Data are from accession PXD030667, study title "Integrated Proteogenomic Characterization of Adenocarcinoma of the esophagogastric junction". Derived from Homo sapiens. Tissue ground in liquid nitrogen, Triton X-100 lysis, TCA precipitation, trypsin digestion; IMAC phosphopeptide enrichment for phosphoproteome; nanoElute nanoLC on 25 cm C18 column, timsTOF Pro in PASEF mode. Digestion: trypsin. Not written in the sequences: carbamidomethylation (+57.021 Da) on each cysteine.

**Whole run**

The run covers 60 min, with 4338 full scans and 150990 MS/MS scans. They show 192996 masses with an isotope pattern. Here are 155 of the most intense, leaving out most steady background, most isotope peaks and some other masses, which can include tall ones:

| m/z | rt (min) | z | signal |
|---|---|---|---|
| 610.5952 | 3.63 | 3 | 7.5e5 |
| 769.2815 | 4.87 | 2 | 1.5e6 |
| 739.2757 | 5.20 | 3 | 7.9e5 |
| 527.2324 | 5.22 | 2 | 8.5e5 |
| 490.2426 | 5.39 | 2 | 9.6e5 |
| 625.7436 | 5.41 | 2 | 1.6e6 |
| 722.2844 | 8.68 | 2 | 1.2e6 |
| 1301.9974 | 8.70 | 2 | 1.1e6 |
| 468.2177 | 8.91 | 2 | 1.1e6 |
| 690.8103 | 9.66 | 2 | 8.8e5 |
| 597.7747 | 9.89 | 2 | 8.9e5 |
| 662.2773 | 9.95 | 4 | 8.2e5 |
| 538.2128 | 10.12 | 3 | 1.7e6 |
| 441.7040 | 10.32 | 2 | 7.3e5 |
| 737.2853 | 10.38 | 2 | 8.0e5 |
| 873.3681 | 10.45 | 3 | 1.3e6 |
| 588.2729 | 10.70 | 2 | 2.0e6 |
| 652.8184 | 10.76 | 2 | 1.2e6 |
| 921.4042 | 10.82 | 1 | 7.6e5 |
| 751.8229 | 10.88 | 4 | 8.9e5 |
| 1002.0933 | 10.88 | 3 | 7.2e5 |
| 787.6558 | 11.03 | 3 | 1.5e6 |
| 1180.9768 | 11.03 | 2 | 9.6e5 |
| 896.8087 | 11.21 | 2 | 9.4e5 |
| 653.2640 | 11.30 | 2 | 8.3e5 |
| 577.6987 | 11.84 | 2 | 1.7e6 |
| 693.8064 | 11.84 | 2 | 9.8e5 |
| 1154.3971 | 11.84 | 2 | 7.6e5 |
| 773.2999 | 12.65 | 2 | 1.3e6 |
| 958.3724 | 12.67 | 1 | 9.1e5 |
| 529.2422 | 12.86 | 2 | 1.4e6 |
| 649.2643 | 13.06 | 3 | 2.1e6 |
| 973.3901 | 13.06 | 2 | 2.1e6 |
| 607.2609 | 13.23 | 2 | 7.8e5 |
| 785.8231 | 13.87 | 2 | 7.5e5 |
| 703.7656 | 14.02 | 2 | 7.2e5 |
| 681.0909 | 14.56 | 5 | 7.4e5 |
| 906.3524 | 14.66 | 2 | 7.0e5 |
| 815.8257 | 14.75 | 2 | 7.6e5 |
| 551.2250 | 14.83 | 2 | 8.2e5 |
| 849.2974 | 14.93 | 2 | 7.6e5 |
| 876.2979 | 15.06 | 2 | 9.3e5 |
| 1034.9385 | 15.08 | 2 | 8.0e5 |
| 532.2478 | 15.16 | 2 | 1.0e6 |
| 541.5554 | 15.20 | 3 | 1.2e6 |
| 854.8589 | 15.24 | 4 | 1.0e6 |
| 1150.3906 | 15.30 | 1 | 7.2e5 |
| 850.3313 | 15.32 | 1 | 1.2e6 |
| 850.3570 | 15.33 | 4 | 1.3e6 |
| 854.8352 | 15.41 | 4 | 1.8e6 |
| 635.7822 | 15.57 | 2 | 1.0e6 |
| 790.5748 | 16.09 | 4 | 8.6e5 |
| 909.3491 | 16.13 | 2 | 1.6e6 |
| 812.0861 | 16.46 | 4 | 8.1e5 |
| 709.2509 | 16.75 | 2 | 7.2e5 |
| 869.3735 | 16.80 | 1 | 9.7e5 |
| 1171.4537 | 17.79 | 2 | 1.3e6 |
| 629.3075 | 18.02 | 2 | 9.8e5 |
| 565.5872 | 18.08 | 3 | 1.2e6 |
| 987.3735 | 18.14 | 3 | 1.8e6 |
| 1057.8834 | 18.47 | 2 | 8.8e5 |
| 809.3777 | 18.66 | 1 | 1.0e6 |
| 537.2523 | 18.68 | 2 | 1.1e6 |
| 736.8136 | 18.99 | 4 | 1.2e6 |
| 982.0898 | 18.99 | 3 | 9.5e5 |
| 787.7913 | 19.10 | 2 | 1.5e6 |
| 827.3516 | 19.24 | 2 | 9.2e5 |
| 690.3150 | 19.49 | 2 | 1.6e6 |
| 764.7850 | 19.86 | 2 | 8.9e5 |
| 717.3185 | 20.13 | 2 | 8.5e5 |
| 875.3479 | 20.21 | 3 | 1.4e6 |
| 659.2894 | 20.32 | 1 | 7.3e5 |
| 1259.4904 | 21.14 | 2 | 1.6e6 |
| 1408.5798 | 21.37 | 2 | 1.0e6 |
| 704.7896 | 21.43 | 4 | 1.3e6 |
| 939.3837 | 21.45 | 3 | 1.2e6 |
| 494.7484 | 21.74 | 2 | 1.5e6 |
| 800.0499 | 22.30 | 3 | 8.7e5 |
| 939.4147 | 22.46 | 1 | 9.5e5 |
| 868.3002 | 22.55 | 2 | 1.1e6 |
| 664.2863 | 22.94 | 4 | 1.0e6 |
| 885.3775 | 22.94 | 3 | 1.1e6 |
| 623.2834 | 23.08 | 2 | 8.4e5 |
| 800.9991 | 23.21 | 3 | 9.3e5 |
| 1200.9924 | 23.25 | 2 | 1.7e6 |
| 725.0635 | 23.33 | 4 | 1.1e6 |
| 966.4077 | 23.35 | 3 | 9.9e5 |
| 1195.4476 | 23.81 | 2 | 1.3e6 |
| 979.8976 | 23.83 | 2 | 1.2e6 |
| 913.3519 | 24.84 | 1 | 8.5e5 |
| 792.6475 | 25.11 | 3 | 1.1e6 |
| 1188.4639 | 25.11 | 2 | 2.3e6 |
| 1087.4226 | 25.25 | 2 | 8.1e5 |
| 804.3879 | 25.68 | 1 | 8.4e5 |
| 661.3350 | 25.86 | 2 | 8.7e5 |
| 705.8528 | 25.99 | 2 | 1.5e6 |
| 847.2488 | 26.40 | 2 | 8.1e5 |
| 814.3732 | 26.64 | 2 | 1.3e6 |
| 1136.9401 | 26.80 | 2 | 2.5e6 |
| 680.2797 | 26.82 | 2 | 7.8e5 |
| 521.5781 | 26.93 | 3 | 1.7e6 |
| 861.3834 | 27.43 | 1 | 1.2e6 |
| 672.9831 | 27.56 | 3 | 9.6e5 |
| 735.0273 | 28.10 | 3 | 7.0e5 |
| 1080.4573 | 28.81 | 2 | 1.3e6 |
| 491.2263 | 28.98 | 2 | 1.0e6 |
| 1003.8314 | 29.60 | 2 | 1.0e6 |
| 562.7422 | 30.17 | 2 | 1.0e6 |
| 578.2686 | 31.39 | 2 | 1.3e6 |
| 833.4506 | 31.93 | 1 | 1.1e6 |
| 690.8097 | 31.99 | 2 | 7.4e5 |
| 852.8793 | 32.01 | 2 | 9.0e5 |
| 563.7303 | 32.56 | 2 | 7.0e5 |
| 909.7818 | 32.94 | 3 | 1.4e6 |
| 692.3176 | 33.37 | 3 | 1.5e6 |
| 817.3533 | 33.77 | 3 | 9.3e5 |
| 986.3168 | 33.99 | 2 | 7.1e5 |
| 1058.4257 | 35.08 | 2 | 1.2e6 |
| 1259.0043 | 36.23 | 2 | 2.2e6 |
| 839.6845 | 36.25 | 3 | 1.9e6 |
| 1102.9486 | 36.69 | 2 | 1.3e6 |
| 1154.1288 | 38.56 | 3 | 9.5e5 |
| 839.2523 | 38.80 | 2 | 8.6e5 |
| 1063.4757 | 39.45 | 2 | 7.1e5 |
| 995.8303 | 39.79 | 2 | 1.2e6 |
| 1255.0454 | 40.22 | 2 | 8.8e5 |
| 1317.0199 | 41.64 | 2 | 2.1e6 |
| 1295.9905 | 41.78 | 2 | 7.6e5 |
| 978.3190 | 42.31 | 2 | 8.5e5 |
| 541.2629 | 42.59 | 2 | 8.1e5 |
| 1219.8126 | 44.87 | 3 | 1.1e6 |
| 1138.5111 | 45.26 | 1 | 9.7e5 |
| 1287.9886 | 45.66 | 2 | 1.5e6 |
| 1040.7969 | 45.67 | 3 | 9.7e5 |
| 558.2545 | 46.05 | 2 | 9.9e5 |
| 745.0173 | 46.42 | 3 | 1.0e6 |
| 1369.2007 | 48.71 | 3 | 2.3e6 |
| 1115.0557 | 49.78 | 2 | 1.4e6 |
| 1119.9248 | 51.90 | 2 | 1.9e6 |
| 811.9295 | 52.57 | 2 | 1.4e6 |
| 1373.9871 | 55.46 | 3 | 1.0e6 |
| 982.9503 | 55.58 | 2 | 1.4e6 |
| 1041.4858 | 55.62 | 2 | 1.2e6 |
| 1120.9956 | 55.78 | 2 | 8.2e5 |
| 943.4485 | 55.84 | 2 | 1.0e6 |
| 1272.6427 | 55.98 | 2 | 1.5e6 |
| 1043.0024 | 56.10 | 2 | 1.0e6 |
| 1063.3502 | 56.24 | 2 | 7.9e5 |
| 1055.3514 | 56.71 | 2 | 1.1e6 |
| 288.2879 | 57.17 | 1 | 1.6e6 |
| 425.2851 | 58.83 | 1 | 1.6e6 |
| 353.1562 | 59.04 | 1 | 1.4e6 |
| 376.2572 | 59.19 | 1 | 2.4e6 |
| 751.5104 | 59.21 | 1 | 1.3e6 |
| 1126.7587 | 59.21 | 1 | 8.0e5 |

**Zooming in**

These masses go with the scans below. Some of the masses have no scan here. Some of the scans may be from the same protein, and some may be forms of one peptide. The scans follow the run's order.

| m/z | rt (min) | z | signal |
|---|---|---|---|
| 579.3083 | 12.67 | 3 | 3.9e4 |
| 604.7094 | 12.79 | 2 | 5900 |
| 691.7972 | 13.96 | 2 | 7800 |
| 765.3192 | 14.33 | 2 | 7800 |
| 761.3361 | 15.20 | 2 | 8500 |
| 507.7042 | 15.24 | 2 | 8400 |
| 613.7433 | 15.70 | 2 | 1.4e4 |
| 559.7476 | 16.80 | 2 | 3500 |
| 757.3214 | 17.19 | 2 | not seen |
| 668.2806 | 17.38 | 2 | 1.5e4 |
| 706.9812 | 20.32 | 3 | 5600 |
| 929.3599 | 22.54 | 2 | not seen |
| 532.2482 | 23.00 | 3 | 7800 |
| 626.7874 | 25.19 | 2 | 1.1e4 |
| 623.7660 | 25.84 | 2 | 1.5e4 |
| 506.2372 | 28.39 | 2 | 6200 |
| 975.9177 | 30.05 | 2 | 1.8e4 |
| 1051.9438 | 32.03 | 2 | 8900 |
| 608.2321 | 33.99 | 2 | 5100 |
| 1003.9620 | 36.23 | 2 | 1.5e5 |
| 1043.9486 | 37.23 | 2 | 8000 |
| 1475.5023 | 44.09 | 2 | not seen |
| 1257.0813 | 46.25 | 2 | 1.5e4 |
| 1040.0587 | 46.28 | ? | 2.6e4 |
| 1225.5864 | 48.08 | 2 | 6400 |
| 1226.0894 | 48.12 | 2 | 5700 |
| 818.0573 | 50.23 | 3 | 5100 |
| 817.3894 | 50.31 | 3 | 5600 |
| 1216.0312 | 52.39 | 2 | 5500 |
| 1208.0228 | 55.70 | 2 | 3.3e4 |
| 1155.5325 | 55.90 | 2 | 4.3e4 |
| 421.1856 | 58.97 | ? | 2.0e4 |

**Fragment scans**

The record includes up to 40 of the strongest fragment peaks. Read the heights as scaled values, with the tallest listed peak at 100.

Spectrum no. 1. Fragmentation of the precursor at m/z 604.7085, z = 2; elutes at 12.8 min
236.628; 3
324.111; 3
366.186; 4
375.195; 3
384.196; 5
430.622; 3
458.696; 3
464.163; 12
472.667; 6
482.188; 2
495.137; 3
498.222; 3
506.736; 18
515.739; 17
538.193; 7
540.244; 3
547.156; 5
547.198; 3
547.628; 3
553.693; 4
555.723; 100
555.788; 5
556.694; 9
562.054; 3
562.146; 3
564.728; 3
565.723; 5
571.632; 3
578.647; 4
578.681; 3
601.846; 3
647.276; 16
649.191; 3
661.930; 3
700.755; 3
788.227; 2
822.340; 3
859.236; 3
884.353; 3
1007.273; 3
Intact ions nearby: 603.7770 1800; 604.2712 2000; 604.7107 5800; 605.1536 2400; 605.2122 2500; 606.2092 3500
Identified fragments:
- 647.28: y5
- 324.11: b2
- 562.15: b4
- 788.23: b6
- 472.67: b7 2+
- 538.19: b8 2+
- 464.16: b4-H3PO4
- 555.72: p-H3PO4 2+
Peptide: RS[Phospho]AS[Phospho]PERMD
Match confidence: secure
Source protein: Serine/arginine-rich splicing factor 7 (SRSF7, Q16629)

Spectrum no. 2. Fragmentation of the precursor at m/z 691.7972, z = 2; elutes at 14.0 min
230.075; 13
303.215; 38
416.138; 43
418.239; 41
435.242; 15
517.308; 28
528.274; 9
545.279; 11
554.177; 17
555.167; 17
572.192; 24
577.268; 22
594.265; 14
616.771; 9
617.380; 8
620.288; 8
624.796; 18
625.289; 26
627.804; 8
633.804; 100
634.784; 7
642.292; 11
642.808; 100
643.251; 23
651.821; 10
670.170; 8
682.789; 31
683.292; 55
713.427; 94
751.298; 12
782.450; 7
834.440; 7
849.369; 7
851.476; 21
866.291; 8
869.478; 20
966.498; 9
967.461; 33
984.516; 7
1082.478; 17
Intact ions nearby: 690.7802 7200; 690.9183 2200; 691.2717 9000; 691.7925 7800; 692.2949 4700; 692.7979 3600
Identified fragments:
- 303.22: y2
- 418.24: y3
- 517.31: y4
- 713.43: y6
- 967.46: y8
- 1082.48: y9
- 577.27: y10 2+
- 230.08: b2
- 416.14: b4
- 670.17: b6
- 866.29: b8
- 782.45: y7-H3PO4
- 869.48: y8-H3PO4
- 435.24: y8-H3PO4 2+
- 984.52: y9-H3PO4
- 528.27: y10-H3PO4 2+
- 625.29: y11-H2O 2+
- 572.19: b6-H3PO4
- 642.81: p-H3PO4 2+
- 682.79: p-H2O 2+
- 683.29: p-NH3 2+
Peptide: DNADSS[Phospho]PVVDKR
Match confidence: probable
Source protein: Kinectin (KTN1, Q86UP2)

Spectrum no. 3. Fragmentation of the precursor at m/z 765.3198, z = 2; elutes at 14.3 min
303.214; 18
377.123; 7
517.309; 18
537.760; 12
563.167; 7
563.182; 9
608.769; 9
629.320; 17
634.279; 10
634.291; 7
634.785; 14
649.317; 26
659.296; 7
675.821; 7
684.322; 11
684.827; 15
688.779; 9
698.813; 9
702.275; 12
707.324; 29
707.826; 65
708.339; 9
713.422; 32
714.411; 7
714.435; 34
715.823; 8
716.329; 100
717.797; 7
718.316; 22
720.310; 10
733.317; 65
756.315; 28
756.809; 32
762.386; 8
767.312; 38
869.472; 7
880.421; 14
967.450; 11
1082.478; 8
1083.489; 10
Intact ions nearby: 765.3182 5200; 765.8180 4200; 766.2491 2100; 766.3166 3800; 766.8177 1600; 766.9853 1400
Relative to scan 2, this peptide measures about 147.05 Da heavier. Recurring here: that scan's y2, y4, y6, y8 and y9. Moved by the same mass: that scan's b4 to 563.18 (b5 here).
Identified fragments:
- 303.21: y2
- 517.31: y4
- 713.42: y6
- 880.42: y7
- 967.45: y8
- 1082.48: y9
- 634.29: y11 2+
- 563.18: b5
- 869.47: y8-H3PO4
- 716.33: p-H3PO4 2+
- 733.32: p-CH4SO 2+
- 756.32: p-H2O 2+
- 756.81: p-NH3 2+
- 1083.49: y9 isotope
Peptide: M[Oxidation]DNADSS[Phospho]PVVDKR
Match confidence: probable
Next best: M[Oxidation]DNADS[Phospho]SPVVDKR - outside chance
Too few site-determining ions to place the modification firmly.
Source protein: Kinectin (KTN1, Q86UP2)

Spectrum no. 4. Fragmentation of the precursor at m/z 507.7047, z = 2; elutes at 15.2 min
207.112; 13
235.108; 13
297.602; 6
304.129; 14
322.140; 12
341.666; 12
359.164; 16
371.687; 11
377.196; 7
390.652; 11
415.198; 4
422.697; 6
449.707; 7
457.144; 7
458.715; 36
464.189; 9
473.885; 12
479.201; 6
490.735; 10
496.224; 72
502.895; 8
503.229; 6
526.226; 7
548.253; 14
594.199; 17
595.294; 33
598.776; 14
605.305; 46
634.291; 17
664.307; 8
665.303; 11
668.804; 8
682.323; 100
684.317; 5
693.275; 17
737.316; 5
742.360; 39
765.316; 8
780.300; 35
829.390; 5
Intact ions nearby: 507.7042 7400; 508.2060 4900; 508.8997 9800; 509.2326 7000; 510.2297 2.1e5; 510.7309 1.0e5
Identified fragments:
- 457.14: y3
- 594.20: y4
- 297.60: y4 2+
- 693.28: y5
- 780.30: y6
- 390.65: y6 2+
- 464.19: y7 2+
- 235.11: b2
- 322.14: b3
- 359.16: y3-H3PO4
- 496.22: y4-H3PO4
- 595.29: y5-H3PO4
- 682.32: y6-H3PO4
- 341.67: y6-H3PO4 2+
- 829.39: y7-H3PO4
- 415.20: y7-H3PO4 2+
- 304.13: b3-H2O
- 207.11: a2
- 458.72: p-H3PO4 2+
Peptide: SFSVHS[Phospho]DR
Match confidence: secure
Source protein: Neurobeachin-like protein 1 (NBEAL1, Q6ZS30)

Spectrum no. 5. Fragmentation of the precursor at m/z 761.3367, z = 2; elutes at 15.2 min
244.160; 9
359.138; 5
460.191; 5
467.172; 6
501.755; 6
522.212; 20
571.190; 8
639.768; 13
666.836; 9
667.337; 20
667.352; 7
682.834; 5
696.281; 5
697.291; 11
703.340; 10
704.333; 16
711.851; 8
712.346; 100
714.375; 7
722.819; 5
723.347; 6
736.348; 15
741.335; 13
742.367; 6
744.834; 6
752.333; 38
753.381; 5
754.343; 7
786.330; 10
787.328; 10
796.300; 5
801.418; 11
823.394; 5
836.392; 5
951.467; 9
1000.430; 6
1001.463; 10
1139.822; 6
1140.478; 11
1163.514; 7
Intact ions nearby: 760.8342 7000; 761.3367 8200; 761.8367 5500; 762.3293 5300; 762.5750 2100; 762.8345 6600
Identified fragments:
- 571.19: y4
- 786.33: y6
- 697.29: y11 2+
- 522.21: b4
- 736.35: b6
- 823.39: b7
- 951.47: b8
- 639.77: b10 2+
- 801.42: y7-H3PO4
- 712.35: p-H3PO4 2+
- 752.33: p-H2O 2+
- 787.33: y6 isotope
Peptide: KDYDTLSKCS[Phospho]PK
Match confidence: secure
Source protein: BAR/IMD domain-containing adapter protein 2-like 1 (BAIAP2L1, Q9UHR4)

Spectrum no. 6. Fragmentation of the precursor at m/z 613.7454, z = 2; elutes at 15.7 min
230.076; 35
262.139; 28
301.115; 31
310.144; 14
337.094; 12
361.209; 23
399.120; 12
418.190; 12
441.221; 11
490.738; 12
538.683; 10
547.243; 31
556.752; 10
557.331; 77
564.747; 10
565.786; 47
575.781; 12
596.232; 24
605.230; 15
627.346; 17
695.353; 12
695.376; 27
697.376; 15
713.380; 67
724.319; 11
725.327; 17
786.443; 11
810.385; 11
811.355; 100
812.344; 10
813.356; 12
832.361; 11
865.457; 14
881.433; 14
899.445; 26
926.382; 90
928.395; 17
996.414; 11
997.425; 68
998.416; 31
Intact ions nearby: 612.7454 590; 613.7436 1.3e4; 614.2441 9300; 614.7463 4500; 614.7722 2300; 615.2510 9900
Relative to scan 2, the neutral mass is about 156.10 Da lighter. The peaks in common include that scan's b2. Shifted by that mass: scan 2's y3 to 262.14 (y2 here), y4 to 361.21 (y3 here), y6 to 557.33 (y5 here), y8 to 811.36 (y7 here), y9 to 926.38 (y8 here).
Identified fragments:
- 262.14: y2
- 361.21: y3
- 557.33: y5
- 724.32: y6
- 811.36: y7
- 926.38: y8
- 997.43: y9
- 230.08: b2
- 301.12: b3
- 713.38: y7-H3PO4
- 899.45: y9-H3PO4
- 399.12: b4-NH3
- 605.23: p-NH3 2+
Peptide: DNADSS[Phospho]PVVDK
Match confidence: secure
Source protein: Kinectin (KTN1, Q86UP2)

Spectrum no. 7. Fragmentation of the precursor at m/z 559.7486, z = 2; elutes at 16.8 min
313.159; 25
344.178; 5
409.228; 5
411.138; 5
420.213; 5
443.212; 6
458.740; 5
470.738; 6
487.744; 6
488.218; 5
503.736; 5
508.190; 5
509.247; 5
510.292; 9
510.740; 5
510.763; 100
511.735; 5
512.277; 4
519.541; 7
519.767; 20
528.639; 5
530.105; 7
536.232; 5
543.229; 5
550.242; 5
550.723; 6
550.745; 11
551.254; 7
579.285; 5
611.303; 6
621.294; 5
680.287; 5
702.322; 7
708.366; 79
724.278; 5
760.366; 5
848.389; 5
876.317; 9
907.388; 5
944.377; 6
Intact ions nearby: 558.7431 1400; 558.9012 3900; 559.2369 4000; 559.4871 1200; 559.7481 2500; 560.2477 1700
Identified fragments: no ion series assigned
Peptide: unidentified

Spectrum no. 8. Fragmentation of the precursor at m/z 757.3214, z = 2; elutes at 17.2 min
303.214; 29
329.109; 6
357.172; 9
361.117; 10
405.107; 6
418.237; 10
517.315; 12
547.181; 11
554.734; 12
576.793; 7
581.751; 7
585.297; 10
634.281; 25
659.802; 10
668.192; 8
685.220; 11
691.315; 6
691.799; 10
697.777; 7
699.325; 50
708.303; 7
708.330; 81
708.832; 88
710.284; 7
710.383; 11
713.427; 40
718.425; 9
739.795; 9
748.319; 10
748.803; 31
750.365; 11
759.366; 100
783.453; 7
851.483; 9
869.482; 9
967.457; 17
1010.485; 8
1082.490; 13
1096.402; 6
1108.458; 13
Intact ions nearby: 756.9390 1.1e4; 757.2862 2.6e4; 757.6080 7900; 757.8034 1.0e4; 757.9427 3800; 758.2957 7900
Against scan 3, this peptide measures about 16.00 Da lighter. Recurring here: scan 3's y2, y4, y6, y8, y9 and y11 2+. Moved by the same mass: that scan's b5 to 547.18.
Identified fragments:
- 303.21: y2
- 418.24: y3
- 517.32: y4
- 713.43: y6
- 967.46: y8
- 1082.49: y9
- 634.28: y11 2+
- 691.80: y12 2+
- 361.12: b3
- 547.18: b5
- 1096.40: b10
- 869.48: y8-H3PO4
- 585.30: y11-H3PO4 2+
- 708.33: p-H3PO4 2+
- 748.32: p-H2O 2+
- 748.80: p-NH3 2+
- 708.83: p-H3PO4 2+ isotope
Peptide: MDNADSS[Phospho]PVVDKR
Match confidence: probable
Next best: MDNADS[Phospho]SPVVDKR - outside chance
Too few site-determining ions to place the modification firmly.
Source protein: Kinectin (KTN1, Q86UP2)

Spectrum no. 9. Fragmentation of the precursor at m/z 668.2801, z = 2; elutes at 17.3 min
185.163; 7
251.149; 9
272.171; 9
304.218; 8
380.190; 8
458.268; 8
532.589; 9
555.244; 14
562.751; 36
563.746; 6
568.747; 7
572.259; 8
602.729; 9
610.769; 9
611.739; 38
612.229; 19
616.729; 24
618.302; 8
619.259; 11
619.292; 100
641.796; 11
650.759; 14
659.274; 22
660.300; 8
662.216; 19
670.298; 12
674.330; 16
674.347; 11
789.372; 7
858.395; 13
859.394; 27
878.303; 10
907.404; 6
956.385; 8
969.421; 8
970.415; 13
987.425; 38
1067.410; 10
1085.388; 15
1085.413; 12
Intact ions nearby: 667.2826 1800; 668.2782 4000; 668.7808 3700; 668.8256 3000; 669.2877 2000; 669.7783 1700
Identified fragments:
- 272.17: y2
- 458.27: y4
- 674.35: y6
- 789.37: y7
- 956.39: y8
- 1085.41: y9
- 611.74: y10 2+
- 251.15: b2
- 380.19: b3
- 662.22: b5
- 878.30: b7
- 858.40: y8-H3PO4
- 987.43: y9-H3PO4
- 1067.41: y9-H2O
- 562.75: y10-H3PO4 2+
- 602.73: y10-H2O 2+
- 619.29: p-H3PO4 2+
- 659.27: p-H2O 2+
Peptide: LHES[Phospho]DSESVPR
Match confidence: secure
Source protein: Kinectin (KTN1, Q86UP2)

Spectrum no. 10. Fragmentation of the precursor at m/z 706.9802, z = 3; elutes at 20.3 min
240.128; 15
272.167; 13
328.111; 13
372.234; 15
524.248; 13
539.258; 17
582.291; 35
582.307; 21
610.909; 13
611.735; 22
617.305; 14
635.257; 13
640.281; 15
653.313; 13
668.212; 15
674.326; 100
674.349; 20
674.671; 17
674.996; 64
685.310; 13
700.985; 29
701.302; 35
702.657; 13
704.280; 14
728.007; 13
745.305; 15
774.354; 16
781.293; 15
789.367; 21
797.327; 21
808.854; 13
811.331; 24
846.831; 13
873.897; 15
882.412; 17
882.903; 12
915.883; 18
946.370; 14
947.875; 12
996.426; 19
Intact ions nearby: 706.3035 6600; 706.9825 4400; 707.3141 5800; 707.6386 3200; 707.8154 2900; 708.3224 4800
Relative to scan 9, the neutral mass is about 783.37 Da heavier. Recurring here: scan 9's y2, y6, y7 and y10 2+.
Identified fragments:
- 272.17: y2
- 674.35: y6
- 789.37: y7
- 611.74: y10 2+
- 582.29: b10 2+
- 745.31: y13-NH3 2+
- 882.41: y16-H3PO4 2+
- 240.13: b2-H2O
- 653.31: b6-NH3
- 915.88: b16-NH3 2+
- 674.33: p-H3PO4 3+
- 700.99: p-H2O 3+
- 701.30: p-NH3 3+
Peptide: KEIQNGNLHES[Phospho]DSESVPR
Match confidence: probable
Source protein: Kinectin (KTN1, Q86UP2)

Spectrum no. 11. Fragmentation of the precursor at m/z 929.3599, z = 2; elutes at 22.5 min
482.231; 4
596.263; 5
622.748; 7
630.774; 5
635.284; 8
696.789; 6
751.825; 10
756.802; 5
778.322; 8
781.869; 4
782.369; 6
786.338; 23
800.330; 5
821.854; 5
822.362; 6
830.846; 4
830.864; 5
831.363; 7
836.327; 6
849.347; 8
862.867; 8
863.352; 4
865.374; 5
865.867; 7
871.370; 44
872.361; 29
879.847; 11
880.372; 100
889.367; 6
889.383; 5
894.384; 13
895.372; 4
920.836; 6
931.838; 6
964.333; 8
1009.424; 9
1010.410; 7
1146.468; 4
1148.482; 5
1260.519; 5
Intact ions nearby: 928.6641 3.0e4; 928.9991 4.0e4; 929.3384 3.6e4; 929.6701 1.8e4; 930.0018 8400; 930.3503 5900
Identified fragments:
- 635.28: y5
- 894.38: y7
- 1009.42: y8
- 1146.47: y9
- 1260.52: y10
- 630.77: y10 2+
- 751.83: y12 2+
- 964.33: b8
- 786.34: y13-H3PO4 2+
- 880.37: p-H3PO4 2+
- 920.84: p-NH3 2+
Peptide: TSS[Phospho]LENHDQMSVNCR
Match confidence: probable
Source protein: Endoribonuclease Dicer (DICER1, Q9UPY3)

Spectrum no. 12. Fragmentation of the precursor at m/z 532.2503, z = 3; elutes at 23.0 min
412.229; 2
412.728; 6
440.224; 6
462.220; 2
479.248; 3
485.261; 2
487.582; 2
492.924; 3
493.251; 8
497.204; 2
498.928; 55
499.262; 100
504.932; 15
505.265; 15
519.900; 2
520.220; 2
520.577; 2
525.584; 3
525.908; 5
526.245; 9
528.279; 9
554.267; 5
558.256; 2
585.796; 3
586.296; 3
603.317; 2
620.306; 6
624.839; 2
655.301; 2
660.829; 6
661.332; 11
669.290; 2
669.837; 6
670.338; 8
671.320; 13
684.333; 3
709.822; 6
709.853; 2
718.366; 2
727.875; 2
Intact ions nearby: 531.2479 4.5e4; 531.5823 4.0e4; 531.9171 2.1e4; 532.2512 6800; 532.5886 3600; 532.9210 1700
Identified fragments: no ion series assigned
Peptide: no reliable match

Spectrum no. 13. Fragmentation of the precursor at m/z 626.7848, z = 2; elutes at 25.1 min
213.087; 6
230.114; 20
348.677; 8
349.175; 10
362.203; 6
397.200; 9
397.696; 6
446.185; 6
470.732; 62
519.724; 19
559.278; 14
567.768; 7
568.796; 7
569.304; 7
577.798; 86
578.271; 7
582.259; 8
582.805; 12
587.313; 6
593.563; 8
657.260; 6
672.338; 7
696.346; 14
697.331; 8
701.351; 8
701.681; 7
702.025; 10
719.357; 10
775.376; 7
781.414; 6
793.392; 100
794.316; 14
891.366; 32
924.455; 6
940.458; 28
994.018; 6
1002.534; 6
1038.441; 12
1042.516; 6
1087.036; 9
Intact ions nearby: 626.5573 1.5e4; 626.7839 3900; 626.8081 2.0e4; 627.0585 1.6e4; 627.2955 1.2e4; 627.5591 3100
Identified fragments:
- 657.26: y6
- 794.32: y7
- 891.37: y8
- 446.19: y8 2+
- 1038.44: y9
- 519.72: y9 2+
- 362.20: b3
- 559.28: y6-H3PO4
- 696.35: y7-H3PO4
- 348.68: y7-H3PO4 2+
- 793.39: y8-H3PO4
- 397.20: y8-H3PO4 2+
- 940.46: y9-H3PO4
- 470.73: y9-H3PO4 2+
- 577.80: p-H3PO4 2+
- 230.11: int(TAG)
Peptide: TIFPHTAGS[Phospho]NK
Match confidence: uncertain
Next best: TIFPHT[Phospho]AGSNK - uncertain
Too few site-determining ions to place the modification firmly.
Source protein: BAR/IMD domain-containing adapter protein 2-like 1 (BAIAP2L1, Q9UHR4)

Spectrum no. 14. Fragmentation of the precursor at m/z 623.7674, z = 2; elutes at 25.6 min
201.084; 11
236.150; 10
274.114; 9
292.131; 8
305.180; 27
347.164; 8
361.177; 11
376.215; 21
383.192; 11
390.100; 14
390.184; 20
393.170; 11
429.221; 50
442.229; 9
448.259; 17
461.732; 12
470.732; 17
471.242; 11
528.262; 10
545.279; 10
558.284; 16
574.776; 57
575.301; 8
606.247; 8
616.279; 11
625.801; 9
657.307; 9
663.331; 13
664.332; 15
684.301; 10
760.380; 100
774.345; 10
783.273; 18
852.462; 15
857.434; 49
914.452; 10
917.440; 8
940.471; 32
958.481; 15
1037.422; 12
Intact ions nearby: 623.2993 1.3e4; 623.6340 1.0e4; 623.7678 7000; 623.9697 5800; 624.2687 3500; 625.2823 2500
Identified fragments:
- 305.18: y3
- 376.22: y4
- 663.33: y7
- 760.38: y8
- 857.43: y9
- 429.22: y9 2+
- 390.10: b3
- 558.28: y6-H2O
- 940.47: y10-H3PO4
- 470.73: y10-H3PO4 2+
- 292.13: b3-H3PO4
- 574.78: p-H3PO4 2+
Peptide: [Gln->pyro-Glu]-QPT[Phospho]PPSEAAASK
Match confidence: secure
Source protein: Kinectin (KTN1, Q86UP2)

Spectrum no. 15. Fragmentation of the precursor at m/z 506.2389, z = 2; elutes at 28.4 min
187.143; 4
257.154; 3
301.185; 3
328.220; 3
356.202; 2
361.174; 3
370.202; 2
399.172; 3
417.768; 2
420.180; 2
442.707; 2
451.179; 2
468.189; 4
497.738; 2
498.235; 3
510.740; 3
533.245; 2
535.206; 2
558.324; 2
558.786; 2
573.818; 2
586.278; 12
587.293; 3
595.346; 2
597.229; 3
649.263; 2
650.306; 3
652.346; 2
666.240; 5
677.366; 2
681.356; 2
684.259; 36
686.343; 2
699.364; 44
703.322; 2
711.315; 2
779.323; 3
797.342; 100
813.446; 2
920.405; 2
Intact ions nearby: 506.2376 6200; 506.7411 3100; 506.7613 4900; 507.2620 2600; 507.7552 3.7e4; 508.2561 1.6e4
Identified fragments:
- 301.19: y3
- 468.19: y4
- 597.23: y5
- 684.26: y6
- 797.34: y7
- 399.17: y7 2+
- 328.22: b3
- 370.20: y4-H3PO4
- 586.28: y6-H3PO4
- 666.24: y6-H2O
- 699.36: y7-H3PO4
- 779.32: y7-H2O
- 187.14: a2
Peptide: TLLSES[Phospho]PGK
Match confidence: secure
Source protein: Endoribonuclease Dicer (DICER1, Q9UPY3)

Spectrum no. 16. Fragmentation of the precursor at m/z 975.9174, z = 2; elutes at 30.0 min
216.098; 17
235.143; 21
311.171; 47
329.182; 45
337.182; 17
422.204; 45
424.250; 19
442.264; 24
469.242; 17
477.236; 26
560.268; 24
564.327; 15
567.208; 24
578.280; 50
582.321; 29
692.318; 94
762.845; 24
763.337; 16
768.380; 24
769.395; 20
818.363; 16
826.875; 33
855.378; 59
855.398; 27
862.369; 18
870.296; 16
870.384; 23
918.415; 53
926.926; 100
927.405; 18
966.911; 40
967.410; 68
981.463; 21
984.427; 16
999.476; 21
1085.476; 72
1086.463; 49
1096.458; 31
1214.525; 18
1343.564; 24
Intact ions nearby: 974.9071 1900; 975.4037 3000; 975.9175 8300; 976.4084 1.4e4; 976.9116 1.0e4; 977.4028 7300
Identified fragments:
- 477.24: y4
- 578.28: y5
- 692.32: y6
- 855.38: y7
- 984.43: y8
- 1085.48: y9
- 1214.53: y10
- 329.18: b3
- 442.26: b4
- 967.41: b9
- 1096.46: b10
- 560.27: y5-H2O
- 762.85: y14-H3PO4 2+
- 826.88: y15-H3PO4 2+
- 870.38: y16-H3PO4 2+
- 311.17: b3-H2O
- 424.25: b4-H2O
- 582.32: b6-H3PO4
- 768.38: b8-H3PO4
- 926.93: p-H3PO4 2+
- 966.91: p-H2O 2+
- 216.10: int(SQ)
Peptide: LSQIS[Phospho]AGETEYNTQDSK
Match confidence: secure
Source protein: Neurobeachin-like protein 1 (NBEAL1, Q6ZS30)

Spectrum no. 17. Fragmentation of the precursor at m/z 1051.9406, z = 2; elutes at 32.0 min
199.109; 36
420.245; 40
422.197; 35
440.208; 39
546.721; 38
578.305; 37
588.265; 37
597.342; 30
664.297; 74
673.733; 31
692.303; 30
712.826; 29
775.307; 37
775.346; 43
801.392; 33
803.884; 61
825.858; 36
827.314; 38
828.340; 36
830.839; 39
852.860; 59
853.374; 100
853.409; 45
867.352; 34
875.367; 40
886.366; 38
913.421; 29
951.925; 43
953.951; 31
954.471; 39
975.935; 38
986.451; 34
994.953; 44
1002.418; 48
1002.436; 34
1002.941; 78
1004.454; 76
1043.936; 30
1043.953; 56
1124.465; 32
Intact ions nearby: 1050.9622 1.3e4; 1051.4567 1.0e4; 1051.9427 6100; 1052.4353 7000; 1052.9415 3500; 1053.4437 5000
Identified fragments:
- 828.34: y6
- 1124.47: y9
- 199.11: b2
- 801.39: y7-H3PO4
- 440.21: b5-H3PO4
- 1002.94: p-H3PO4 2+
Peptide: TPAST[Phospho]PVSGTPQAS[Phospho]PM[Oxidation]IER
Match confidence: outside chance
Next best: TPAS[Phospho]TPVSGTPQAS[Phospho]PM[Oxidation]IER - outside chance; TPASTPVSGT[Phospho]PQAS[Phospho]PM[Oxidation]IER - outside chance; TPASTPVS[Phospho]GTPQAS[Phospho]PM[Oxidation]IER - outside chance
Too few site-determining ions to place the modification firmly.
Source protein: BAR/IMD domain-containing adapter protein 2-like 1 (BAIAP2L1, Q9UHR4), if the peptide is right

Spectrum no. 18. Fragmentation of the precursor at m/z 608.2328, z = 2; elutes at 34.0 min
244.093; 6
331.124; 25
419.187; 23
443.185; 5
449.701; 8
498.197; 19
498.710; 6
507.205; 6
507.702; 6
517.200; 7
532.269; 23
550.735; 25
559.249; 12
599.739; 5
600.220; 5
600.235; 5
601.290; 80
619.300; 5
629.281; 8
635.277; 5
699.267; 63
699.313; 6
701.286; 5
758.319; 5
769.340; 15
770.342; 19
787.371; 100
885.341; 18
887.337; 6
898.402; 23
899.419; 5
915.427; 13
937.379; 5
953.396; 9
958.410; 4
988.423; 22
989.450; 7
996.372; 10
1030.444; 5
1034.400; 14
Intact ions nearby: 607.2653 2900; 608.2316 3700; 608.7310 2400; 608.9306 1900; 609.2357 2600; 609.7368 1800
Identified fragments:
- 419.19: y3
- 532.27: y4
- 699.27: y5
- 885.34: y6
- 507.21: y7 2+
- 331.12: b3
- 517.20: b4
- 601.29: y5-H3PO4
- 787.37: y6-H3PO4
- 915.43: y7-H3PO4
- 996.37: y7-NH3
- 498.20: y7-H2O 2+
- 1030.44: y8-H3PO4
- 699.31: b6-H3PO4
- 559.25: p-H3PO4 2+
- 244.09: int(DQ)
- 507.70: y7 2+ isotope
Peptide: SDQWS[Phospho]LEDR
Match confidence: secure
Source protein: Neurobeachin-like protein 1 (NBEAL1, Q6ZS30)

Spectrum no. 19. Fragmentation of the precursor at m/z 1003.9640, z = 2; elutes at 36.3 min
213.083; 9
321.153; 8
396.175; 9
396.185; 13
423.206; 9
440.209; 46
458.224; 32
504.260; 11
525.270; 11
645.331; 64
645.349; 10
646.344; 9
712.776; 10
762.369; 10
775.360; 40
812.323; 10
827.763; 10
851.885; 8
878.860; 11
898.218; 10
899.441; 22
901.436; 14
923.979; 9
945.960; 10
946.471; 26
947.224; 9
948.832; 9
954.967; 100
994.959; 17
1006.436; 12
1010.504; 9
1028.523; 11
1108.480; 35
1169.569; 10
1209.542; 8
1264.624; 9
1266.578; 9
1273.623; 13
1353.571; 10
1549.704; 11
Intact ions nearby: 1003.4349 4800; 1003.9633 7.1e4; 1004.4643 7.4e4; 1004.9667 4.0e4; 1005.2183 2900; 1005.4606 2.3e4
Identified fragments:
- 645.33: y5
- 812.32: y6
- 1108.48: y9
- 1209.54: y10
- 1266.58: y11
- 1353.57: y12
- 1549.70: y14
- 775.36: y14 2+
- 458.22: b5
- 899.44: b10
- 1010.50: y9-H3PO4
- 440.21: b5-H2O
- 1264.62: b14-H3PO4
- 954.97: p-H3PO4 2+
- 994.96: p-H2O 2+
Peptide: TPASTPVSGTPQAS[Phospho]PMIER
Match confidence: probable
Source protein: BAR/IMD domain-containing adapter protein 2-like 1 (BAIAP2L1, Q9UHR4)

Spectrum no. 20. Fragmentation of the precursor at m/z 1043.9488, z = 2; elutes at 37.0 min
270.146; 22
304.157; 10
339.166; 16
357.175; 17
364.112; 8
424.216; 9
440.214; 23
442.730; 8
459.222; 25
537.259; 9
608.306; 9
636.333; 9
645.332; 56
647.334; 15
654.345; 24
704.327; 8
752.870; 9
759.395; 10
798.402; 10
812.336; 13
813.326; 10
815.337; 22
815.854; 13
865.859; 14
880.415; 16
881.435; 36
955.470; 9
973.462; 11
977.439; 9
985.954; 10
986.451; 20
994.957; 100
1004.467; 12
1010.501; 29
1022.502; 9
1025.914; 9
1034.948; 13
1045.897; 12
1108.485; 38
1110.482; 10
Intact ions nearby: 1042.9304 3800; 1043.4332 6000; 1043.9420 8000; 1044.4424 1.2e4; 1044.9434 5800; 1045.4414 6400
Compared with scan 19, this peptide measures about 79.97 Da heavier. Recurring here: that scan's y5, y6 and y9. Shifted by that mass, divided by the ion's charge: that scan's y14 2+ to 815.34.
Identified fragments:
- 304.16: y2
- 645.33: y5
- 812.34: y6
- 1108.49: y9
- 815.34: y14 2+
- 865.86: y15 2+
- 270.15: b3
- 357.18: b4
- 654.35: b7
- 1010.50: y9-H3PO4
- 339.17: b4-H2O
- 440.21: b5-H2O
- 537.26: b6-H2O
- 636.33: b7-H2O
- 881.44: b10-H3PO4
- 994.96: p-H3PO4 2+
- 1034.95: p-H2O 2+
Peptide: TPASTPVS[Phospho]GTPQAS[Phospho]PMIER
Match confidence: favoured
Next best: TPASTPVSGT[Phospho]PQAS[Phospho]PMIER - outside chance
Too few site-determining ions to place the modification firmly.
Source protein: BAR/IMD domain-containing adapter protein 2-like 1 (BAIAP2L1, Q9UHR4)

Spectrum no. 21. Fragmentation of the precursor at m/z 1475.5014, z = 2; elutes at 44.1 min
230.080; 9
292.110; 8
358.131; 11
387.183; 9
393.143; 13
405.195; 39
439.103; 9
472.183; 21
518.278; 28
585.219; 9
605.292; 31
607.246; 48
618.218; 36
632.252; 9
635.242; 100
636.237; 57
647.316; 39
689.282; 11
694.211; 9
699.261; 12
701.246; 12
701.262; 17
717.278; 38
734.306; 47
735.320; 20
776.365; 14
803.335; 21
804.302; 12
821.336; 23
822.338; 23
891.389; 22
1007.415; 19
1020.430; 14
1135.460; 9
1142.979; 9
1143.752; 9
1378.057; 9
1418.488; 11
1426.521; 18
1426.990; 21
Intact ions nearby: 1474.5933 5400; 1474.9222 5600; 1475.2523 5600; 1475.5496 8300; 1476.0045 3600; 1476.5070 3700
Identified fragments:
- 405.20: y3
- 518.28: y4
- 647.32: y5
- 776.37: y6
- 891.39: y7
- 1020.43: y8
- 1135.46: y9
- 1418.49: y22 2+
- 358.13: b3
- 472.18: b4
- 635.24: b5
- 734.31: b6
- 821.34: b7
- 1007.42: b8
- 387.18: y3-H2O
- 618.22: b5-NH3
- 717.28: b6-NH3
- 803.34: b7-H2O
- 804.30: b7-NH3
- 607.25: a5
- 1426.52: p-H3PO4 2+
- 822.34: b7 isotope
Peptide: NQDNYVSWS[Phospho]DS[Phospho]EDDDEDEEIEEK
Match confidence: secure
Source protein: Endoribonuclease Dicer (DICER1, Q9UPY3)

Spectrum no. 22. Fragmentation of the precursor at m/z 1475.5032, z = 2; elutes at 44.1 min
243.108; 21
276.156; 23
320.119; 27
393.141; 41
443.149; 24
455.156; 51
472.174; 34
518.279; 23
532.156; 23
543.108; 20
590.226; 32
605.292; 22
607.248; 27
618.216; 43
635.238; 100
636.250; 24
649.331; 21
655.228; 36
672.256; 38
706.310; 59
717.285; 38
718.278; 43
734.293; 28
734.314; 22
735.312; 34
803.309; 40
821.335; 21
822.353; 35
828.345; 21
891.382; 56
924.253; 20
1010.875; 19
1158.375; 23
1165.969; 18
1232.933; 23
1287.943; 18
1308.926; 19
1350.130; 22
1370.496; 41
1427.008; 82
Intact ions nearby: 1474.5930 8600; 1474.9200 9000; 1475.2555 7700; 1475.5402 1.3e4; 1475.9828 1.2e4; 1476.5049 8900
Same precursor as scan 21 and at about the same time. Recurring here: that scan's b4, b5, b6, b7, y4 and y7.
Identified fragments:
- 276.16: y2
- 518.28: y4
- 891.38: y7
- 1158.38: y18 2+
- 243.11: b2
- 472.17: b4
- 635.24: b5
- 734.31: b6
- 821.34: b7
- 1287.94: y20-H2O 2+
- 455.16: b4-NH3
- 618.22: b5-NH3
- 717.29: b6-NH3
- 706.31: a6
Peptide: NQDNYVSWS[Phospho]DS[Phospho]EDDDEDEEIEEK
Match confidence: favoured
Next best: NQDNYVS[Phospho]WSDS[Phospho]EDDDEDEEIEEK - outside chance; NQDNYVS[Phospho]WS[Phospho]DSEDDDEDEEIEEK - outside chance
Too few site-determining ions to place the modification firmly.
Source protein: Endoribonuclease Dicer (DICER1, Q9UPY3)

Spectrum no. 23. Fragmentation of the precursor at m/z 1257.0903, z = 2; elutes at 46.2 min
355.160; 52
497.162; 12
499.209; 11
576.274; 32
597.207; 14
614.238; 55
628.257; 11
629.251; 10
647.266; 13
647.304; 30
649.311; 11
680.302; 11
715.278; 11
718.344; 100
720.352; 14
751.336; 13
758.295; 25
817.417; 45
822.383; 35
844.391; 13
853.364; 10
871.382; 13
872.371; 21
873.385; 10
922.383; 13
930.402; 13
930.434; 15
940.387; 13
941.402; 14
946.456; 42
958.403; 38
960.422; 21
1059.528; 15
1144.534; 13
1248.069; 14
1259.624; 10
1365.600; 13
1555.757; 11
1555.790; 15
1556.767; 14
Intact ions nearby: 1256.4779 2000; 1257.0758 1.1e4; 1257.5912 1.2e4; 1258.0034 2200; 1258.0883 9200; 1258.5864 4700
Identified fragments: no ion series assigned
Peptide: no reliable match

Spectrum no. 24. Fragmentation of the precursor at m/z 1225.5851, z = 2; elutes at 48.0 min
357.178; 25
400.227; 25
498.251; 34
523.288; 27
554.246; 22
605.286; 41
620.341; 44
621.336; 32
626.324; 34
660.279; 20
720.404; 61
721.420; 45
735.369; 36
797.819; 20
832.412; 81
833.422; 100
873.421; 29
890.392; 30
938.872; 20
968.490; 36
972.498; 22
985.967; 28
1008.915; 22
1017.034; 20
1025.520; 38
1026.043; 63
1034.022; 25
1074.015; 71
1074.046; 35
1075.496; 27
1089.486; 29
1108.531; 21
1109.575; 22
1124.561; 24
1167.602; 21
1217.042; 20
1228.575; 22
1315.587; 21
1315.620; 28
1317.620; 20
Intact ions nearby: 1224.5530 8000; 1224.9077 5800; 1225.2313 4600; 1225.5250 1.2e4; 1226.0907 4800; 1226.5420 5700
Identified fragments:
- 720.40: y6
- 1315.62: y11
- 1074.02: y19 2+
- 1124.56: y20 2+
- 498.25: b5
Peptide: TTTPPPSQIPDPPFSS[Phospho]PITPHR
Match confidence: uncertain
Source protein: Neurobeachin-like protein 1 (NBEAL1, Q6ZS30), if the peptide is right

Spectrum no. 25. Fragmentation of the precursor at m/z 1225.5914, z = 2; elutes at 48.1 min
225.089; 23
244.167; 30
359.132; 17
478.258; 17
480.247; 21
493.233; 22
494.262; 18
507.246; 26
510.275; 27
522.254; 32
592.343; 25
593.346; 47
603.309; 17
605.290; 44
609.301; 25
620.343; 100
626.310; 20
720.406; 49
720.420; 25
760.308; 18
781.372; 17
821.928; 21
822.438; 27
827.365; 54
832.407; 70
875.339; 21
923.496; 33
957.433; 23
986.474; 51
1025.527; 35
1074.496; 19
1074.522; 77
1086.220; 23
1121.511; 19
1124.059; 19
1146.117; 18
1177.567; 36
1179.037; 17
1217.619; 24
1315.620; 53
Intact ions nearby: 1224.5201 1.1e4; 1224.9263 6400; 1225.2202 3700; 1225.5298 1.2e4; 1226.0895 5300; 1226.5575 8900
Identified fragments:
- 510.28: y4
- 720.42: y6
- 1121.51: y9
- 1315.62: y11
- 923.50: b9
- 957.43: y8-NH3
- 1217.62: y11-H3PO4
- 480.25: b5-H2O
Peptide: TTTPPPSQIPDPPFSS[Phospho]PITPHR
Match confidence: uncertain
Next best: TTTPPPSQIPDPPFS[Phospho]SPITPHR - outside chance
Too few site-determining ions to place the modification firmly.
Source protein: Neurobeachin-like protein 1 (NBEAL1, Q6ZS30), if the peptide is right

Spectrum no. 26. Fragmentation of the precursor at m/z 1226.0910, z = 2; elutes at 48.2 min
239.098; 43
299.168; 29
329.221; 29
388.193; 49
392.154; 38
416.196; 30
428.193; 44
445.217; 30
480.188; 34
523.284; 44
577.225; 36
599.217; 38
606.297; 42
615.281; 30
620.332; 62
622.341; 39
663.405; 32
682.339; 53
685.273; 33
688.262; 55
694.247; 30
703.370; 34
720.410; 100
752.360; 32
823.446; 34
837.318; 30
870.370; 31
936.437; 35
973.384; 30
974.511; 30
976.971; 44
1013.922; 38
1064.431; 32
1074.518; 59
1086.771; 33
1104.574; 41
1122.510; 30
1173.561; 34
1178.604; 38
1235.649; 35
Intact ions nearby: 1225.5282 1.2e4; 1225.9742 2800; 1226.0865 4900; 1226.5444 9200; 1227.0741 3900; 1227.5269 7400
Identified fragments:
- 703.37: y6
Peptide: DYERVLELEPNNFEATNELR
Match confidence: outside chance
Next best: T[Phospho]TTPPPSQIPDPPFSSPITPHR as its M+1 isotope - outside chance

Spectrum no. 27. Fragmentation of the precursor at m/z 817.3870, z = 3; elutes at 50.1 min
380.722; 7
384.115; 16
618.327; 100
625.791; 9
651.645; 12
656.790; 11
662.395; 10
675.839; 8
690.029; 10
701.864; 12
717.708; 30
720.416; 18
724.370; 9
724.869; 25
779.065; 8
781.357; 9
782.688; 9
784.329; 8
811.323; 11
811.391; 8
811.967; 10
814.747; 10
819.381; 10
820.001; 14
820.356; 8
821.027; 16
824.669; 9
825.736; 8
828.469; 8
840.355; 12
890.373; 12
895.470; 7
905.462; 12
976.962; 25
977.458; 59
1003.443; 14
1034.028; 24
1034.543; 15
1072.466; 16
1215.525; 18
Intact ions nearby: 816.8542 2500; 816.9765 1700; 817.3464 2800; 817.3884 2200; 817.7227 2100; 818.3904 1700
Identified fragments:
- 720.42: y6
- 618.33: y11 2+
- 675.84: y12 2+
- 724.37: y13 2+
- 1034.03: y19 2+
- 384.12: b3
- 890.37: b8
- 1003.44: b9
- 1215.53: b11
- 905.46: b9-H3PO4
- 811.39: p-H2O 3+
Peptide: T[Phospho]TTPPPSQIPDPPFSSPITPHR
Match confidence: uncertain
Next best: TTT[Phospho]PPPSQIPDPPFSSPITPHR - outside chance; TT[Phospho]TPPPSQIPDPPFSSPITPHR - outside chance; TTTPPPS[Phospho]QIPDPPFSSPITPHR - outside chance
Too few site-determining ions to place the modification firmly.
Source protein: Neurobeachin-like protein 1 (NBEAL1, Q6ZS30)

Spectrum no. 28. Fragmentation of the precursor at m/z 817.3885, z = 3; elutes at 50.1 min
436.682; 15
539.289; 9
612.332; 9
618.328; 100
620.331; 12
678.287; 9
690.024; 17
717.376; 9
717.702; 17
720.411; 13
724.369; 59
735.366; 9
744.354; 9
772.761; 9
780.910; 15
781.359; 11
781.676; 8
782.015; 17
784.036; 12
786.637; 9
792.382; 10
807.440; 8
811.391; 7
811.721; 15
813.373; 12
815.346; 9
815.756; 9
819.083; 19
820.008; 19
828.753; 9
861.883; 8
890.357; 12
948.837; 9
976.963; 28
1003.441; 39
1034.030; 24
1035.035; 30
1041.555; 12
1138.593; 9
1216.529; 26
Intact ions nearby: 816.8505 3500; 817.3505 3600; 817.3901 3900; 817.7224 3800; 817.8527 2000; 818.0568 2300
Identified fragments:
- 720.41: y6
- 807.44: y7
- 1041.56: y9
- 1138.59: y10
- 618.33: y11 2+
- 724.37: y13 2+
- 780.91: y14 2+
- 1034.03: y19 2+
- 890.36: b8
- 1003.44: b9
- 792.38: b8-H3PO4
- 811.39: p-H2O 3+
- 811.72: p-NH3 3+
Peptide: TTT[Phospho]PPPSQIPDPPFSSPITPHR
Match confidence: outside chance
Next best: T[Phospho]TTPPPSQIPDPPFSSPITPHR - outside chance; TTTPPPS[Phospho]QIPDPPFSSPITPHR - outside chance; TT[Phospho]TPPPSQIPDPPFSSPITPHR - outside chance
Too few site-determining ions to place the modification firmly.
Source protein: Neurobeachin-like protein 1 (NBEAL1, Q6ZS30)

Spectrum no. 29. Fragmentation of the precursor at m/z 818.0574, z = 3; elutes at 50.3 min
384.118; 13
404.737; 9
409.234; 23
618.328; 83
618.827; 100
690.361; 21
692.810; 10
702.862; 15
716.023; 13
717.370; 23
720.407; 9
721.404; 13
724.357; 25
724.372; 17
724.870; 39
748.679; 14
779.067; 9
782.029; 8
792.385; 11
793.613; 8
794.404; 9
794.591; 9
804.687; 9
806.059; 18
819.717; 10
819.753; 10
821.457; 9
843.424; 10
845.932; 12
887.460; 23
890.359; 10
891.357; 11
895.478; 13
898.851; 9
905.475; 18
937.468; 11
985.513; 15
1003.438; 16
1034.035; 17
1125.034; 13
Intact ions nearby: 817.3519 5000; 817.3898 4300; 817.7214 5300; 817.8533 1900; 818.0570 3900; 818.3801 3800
Identified fragments:
- 409.23: y3
- 720.41: y6
- 618.33: y11 2+
- 724.37: y13 2+
- 985.51: y18 2+
- 1034.04: y19 2+
- 384.12: b3
- 890.36: b8
- 1003.44: b9
- 792.39: b8-H3PO4
- 905.48: b9-H3PO4
- 618.83: y11 2+ isotope
- 721.40: y6 isotope
- 724.87: y13 2+ isotope
- 891.36: b8 isotope
Peptide: T[Phospho]TTPPPSQIPDPPFSSPITPHR as its M+2 isotope
Match confidence: uncertain
Next best: TTT[Phospho]PPPSQIPDPPFSSPITPHR as its M+2 isotope - outside chance; TT[Phospho]TPPPSQIPDPPFSSPITPHR as its M+2 isotope - outside chance
Too few site-determining ions to place the modification firmly.
Source protein: Neurobeachin-like protein 1 (NBEAL1, Q6ZS30)

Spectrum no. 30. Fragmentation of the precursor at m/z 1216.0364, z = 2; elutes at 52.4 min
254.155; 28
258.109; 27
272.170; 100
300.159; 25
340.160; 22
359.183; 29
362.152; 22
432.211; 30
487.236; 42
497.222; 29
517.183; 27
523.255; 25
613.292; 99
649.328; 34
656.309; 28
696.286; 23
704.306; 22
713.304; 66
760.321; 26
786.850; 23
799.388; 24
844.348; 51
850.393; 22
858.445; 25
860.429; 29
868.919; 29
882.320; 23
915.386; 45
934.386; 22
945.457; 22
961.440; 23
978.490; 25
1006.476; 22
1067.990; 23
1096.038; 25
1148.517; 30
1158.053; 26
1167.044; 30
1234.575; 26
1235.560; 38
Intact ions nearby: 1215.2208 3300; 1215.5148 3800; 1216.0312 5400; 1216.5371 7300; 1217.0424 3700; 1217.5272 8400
Identified fragments:
- 272.17: y2
- 613.29: y5
- 432.21: b5
- 1167.04: p-H3PO4 2+
Peptide: LSSSGTPM[Oxidation]LAGVS[Phospho]EYELPEDPR
Match confidence: outside chance
Next best: LSSSGT[Phospho]PM[Oxidation]LAGVSEYELPEDPR - outside chance; LSSSGTPM[Oxidation]LAGVSEY[Phospho]ELPEDPR - outside chance
Too few site-determining ions to place the modification firmly.
Source protein: Fibroblast growth factor receptor 1 (FGFR1, P11362), if the peptide is right

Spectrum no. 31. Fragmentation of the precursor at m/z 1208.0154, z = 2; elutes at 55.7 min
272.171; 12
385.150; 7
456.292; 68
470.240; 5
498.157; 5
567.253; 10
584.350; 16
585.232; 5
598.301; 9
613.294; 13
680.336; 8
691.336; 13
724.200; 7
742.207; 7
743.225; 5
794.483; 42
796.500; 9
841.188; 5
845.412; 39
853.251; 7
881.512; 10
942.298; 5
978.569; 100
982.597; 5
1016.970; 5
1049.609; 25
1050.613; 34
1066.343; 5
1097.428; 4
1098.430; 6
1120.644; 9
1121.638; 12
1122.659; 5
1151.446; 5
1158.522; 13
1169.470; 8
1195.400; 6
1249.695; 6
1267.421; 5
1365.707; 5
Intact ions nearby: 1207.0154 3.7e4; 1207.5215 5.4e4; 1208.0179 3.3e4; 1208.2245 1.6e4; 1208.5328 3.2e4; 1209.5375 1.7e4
Identified fragments:
- 272.17: y2
- 613.29: y5
Peptide: LSSSGTPMLAGVS[Phospho]EYELPEDPR
Match confidence: outside chance
Next best: LSSSGTPMLAGVSEY[Phospho]ELPEDPR - outside chance; LSSSGT[Phospho]PMLAGVSEYELPEDPR - outside chance
Too few site-determining ions to place the modification firmly.
Source protein: Fibroblast growth factor receptor 1 (FGFR1, P11362), if the peptide is right

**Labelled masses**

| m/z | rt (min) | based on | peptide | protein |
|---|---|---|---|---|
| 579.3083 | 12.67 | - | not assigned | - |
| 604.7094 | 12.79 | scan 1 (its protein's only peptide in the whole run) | RS[Phospho]AS[Phospho]PERMD | SRSF7 (rests on one peptide) |
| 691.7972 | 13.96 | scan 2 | DNADSS[Phospho]PVVDKR | KTN1 |
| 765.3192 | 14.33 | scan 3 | M[Oxidation]DNADSS[Phospho]PVVDKR (site uncertain) | KTN1 |
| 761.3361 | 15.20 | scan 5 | KDYDTLSKCS[Phospho]PK | BAIAP2L1 |
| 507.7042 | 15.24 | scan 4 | SFSVHS[Phospho]DR | NBEAL1 |
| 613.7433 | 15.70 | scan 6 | DNADSS[Phospho]PVVDK | KTN1 |
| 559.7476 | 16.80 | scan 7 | not assigned | - |
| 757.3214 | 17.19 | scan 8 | MDNADSS[Phospho]PVVDKR (site uncertain) | KTN1 |
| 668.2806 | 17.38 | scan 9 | LHES[Phospho]DSESVPR | KTN1 |
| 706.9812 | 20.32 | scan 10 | KEIQNGNLHES[Phospho]DSESVPR | KTN1 |
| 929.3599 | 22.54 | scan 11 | TSS[Phospho]LENHDQMSVNCR | DICER1 |
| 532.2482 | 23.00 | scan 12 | not assigned | - |
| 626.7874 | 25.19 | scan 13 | TIFPHTAGS[Phospho]NK (site uncertain) | BAIAP2L1 |
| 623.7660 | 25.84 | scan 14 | [Gln->pyro-Glu]-QPT[Phospho]PPSEAAASK | KTN1 |
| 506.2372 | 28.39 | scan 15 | TLLSES[Phospho]PGK | DICER1 |
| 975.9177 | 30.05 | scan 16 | LSQIS[Phospho]AGETEYNTQDSK | NBEAL1 |
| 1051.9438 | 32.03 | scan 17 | TPAST[Phospho]PVSGTPQAS[Phospho]PM[Oxidation]IER (only a guess) | BAIAP2L1, if the peptide is right |
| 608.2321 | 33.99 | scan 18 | SDQWS[Phospho]LEDR | NBEAL1 |
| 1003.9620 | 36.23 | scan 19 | TPASTPVSGTPQAS[Phospho]PMIER | BAIAP2L1 |
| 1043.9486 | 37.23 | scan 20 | TPASTPVS[Phospho]GTPQAS[Phospho]PMIER (site uncertain) | BAIAP2L1 |
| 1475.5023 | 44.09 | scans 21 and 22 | NQDNYVSWS[Phospho]DS[Phospho]EDDDEDEEIEEK | DICER1 |
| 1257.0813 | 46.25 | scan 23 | not assigned | - |
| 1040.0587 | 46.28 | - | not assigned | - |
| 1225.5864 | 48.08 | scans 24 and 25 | TTTPPPSQIPDPPFSS[Phospho]PITPHR (uncertain) | NBEAL1, if the peptide is right |
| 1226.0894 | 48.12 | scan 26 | DYERVLELEPNNFEATNELR (only a guess) | - |
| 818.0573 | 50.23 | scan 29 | T[Phospho]TTPPPSQIPDPPFSSPITPHR as its M+2 isotope (site uncertain) | NBEAL1 |
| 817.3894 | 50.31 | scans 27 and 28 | T[Phospho]TTPPPSQIPDPPFSSPITPHR (site uncertain) | NBEAL1 |
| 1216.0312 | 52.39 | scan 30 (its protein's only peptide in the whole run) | LSSSGTPM[Oxidation]LAGVS[Phospho]EYELPEDPR (only a guess) | FGFR1, if the peptide is right (rests on one peptide) |
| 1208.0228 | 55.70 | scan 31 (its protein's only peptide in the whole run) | LSSSGTPMLAGVS[Phospho]EYELPEDPR (only a guess) | FGFR1, if the peptide is right (rests on one peptide) |
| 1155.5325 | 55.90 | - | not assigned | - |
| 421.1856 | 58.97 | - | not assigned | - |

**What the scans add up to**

- Scans 2, 3, 6, 8, 9, 10 and 14: 6 peptides of Kinectin (KTN1, Q86UP2). These scans cover residues 65-82, 151-162 and 237-249 of its 1357 residues.
- Scans 4, 16, 18, 27, 28 and 29: 4 peptides of Neurobeachin-like protein 1 (NBEAL1, Q6ZS30). These scans cover residues 719-740, 1326-1334, 1406-1413 and 2678-2694 of its 2694 residues. Scans 24 and 25 may belong here too.
- Scans 5, 13, 19 and 20: 3 peptides of BAR/IMD domain-containing adapter protein 2-like 1 (BAIAP2L1, Q9UHR4). These scans cover residues 248-266, 272-283 and 346-356 of its 511 residues. Scan 17 may belong here too.
- Scans 11, 15, 21 and 22: 3 peptides of Endoribonuclease Dicer (DICER1, Q9UPY3). These scans cover residues 405-427 and 1140-1163 of its 1922 residues.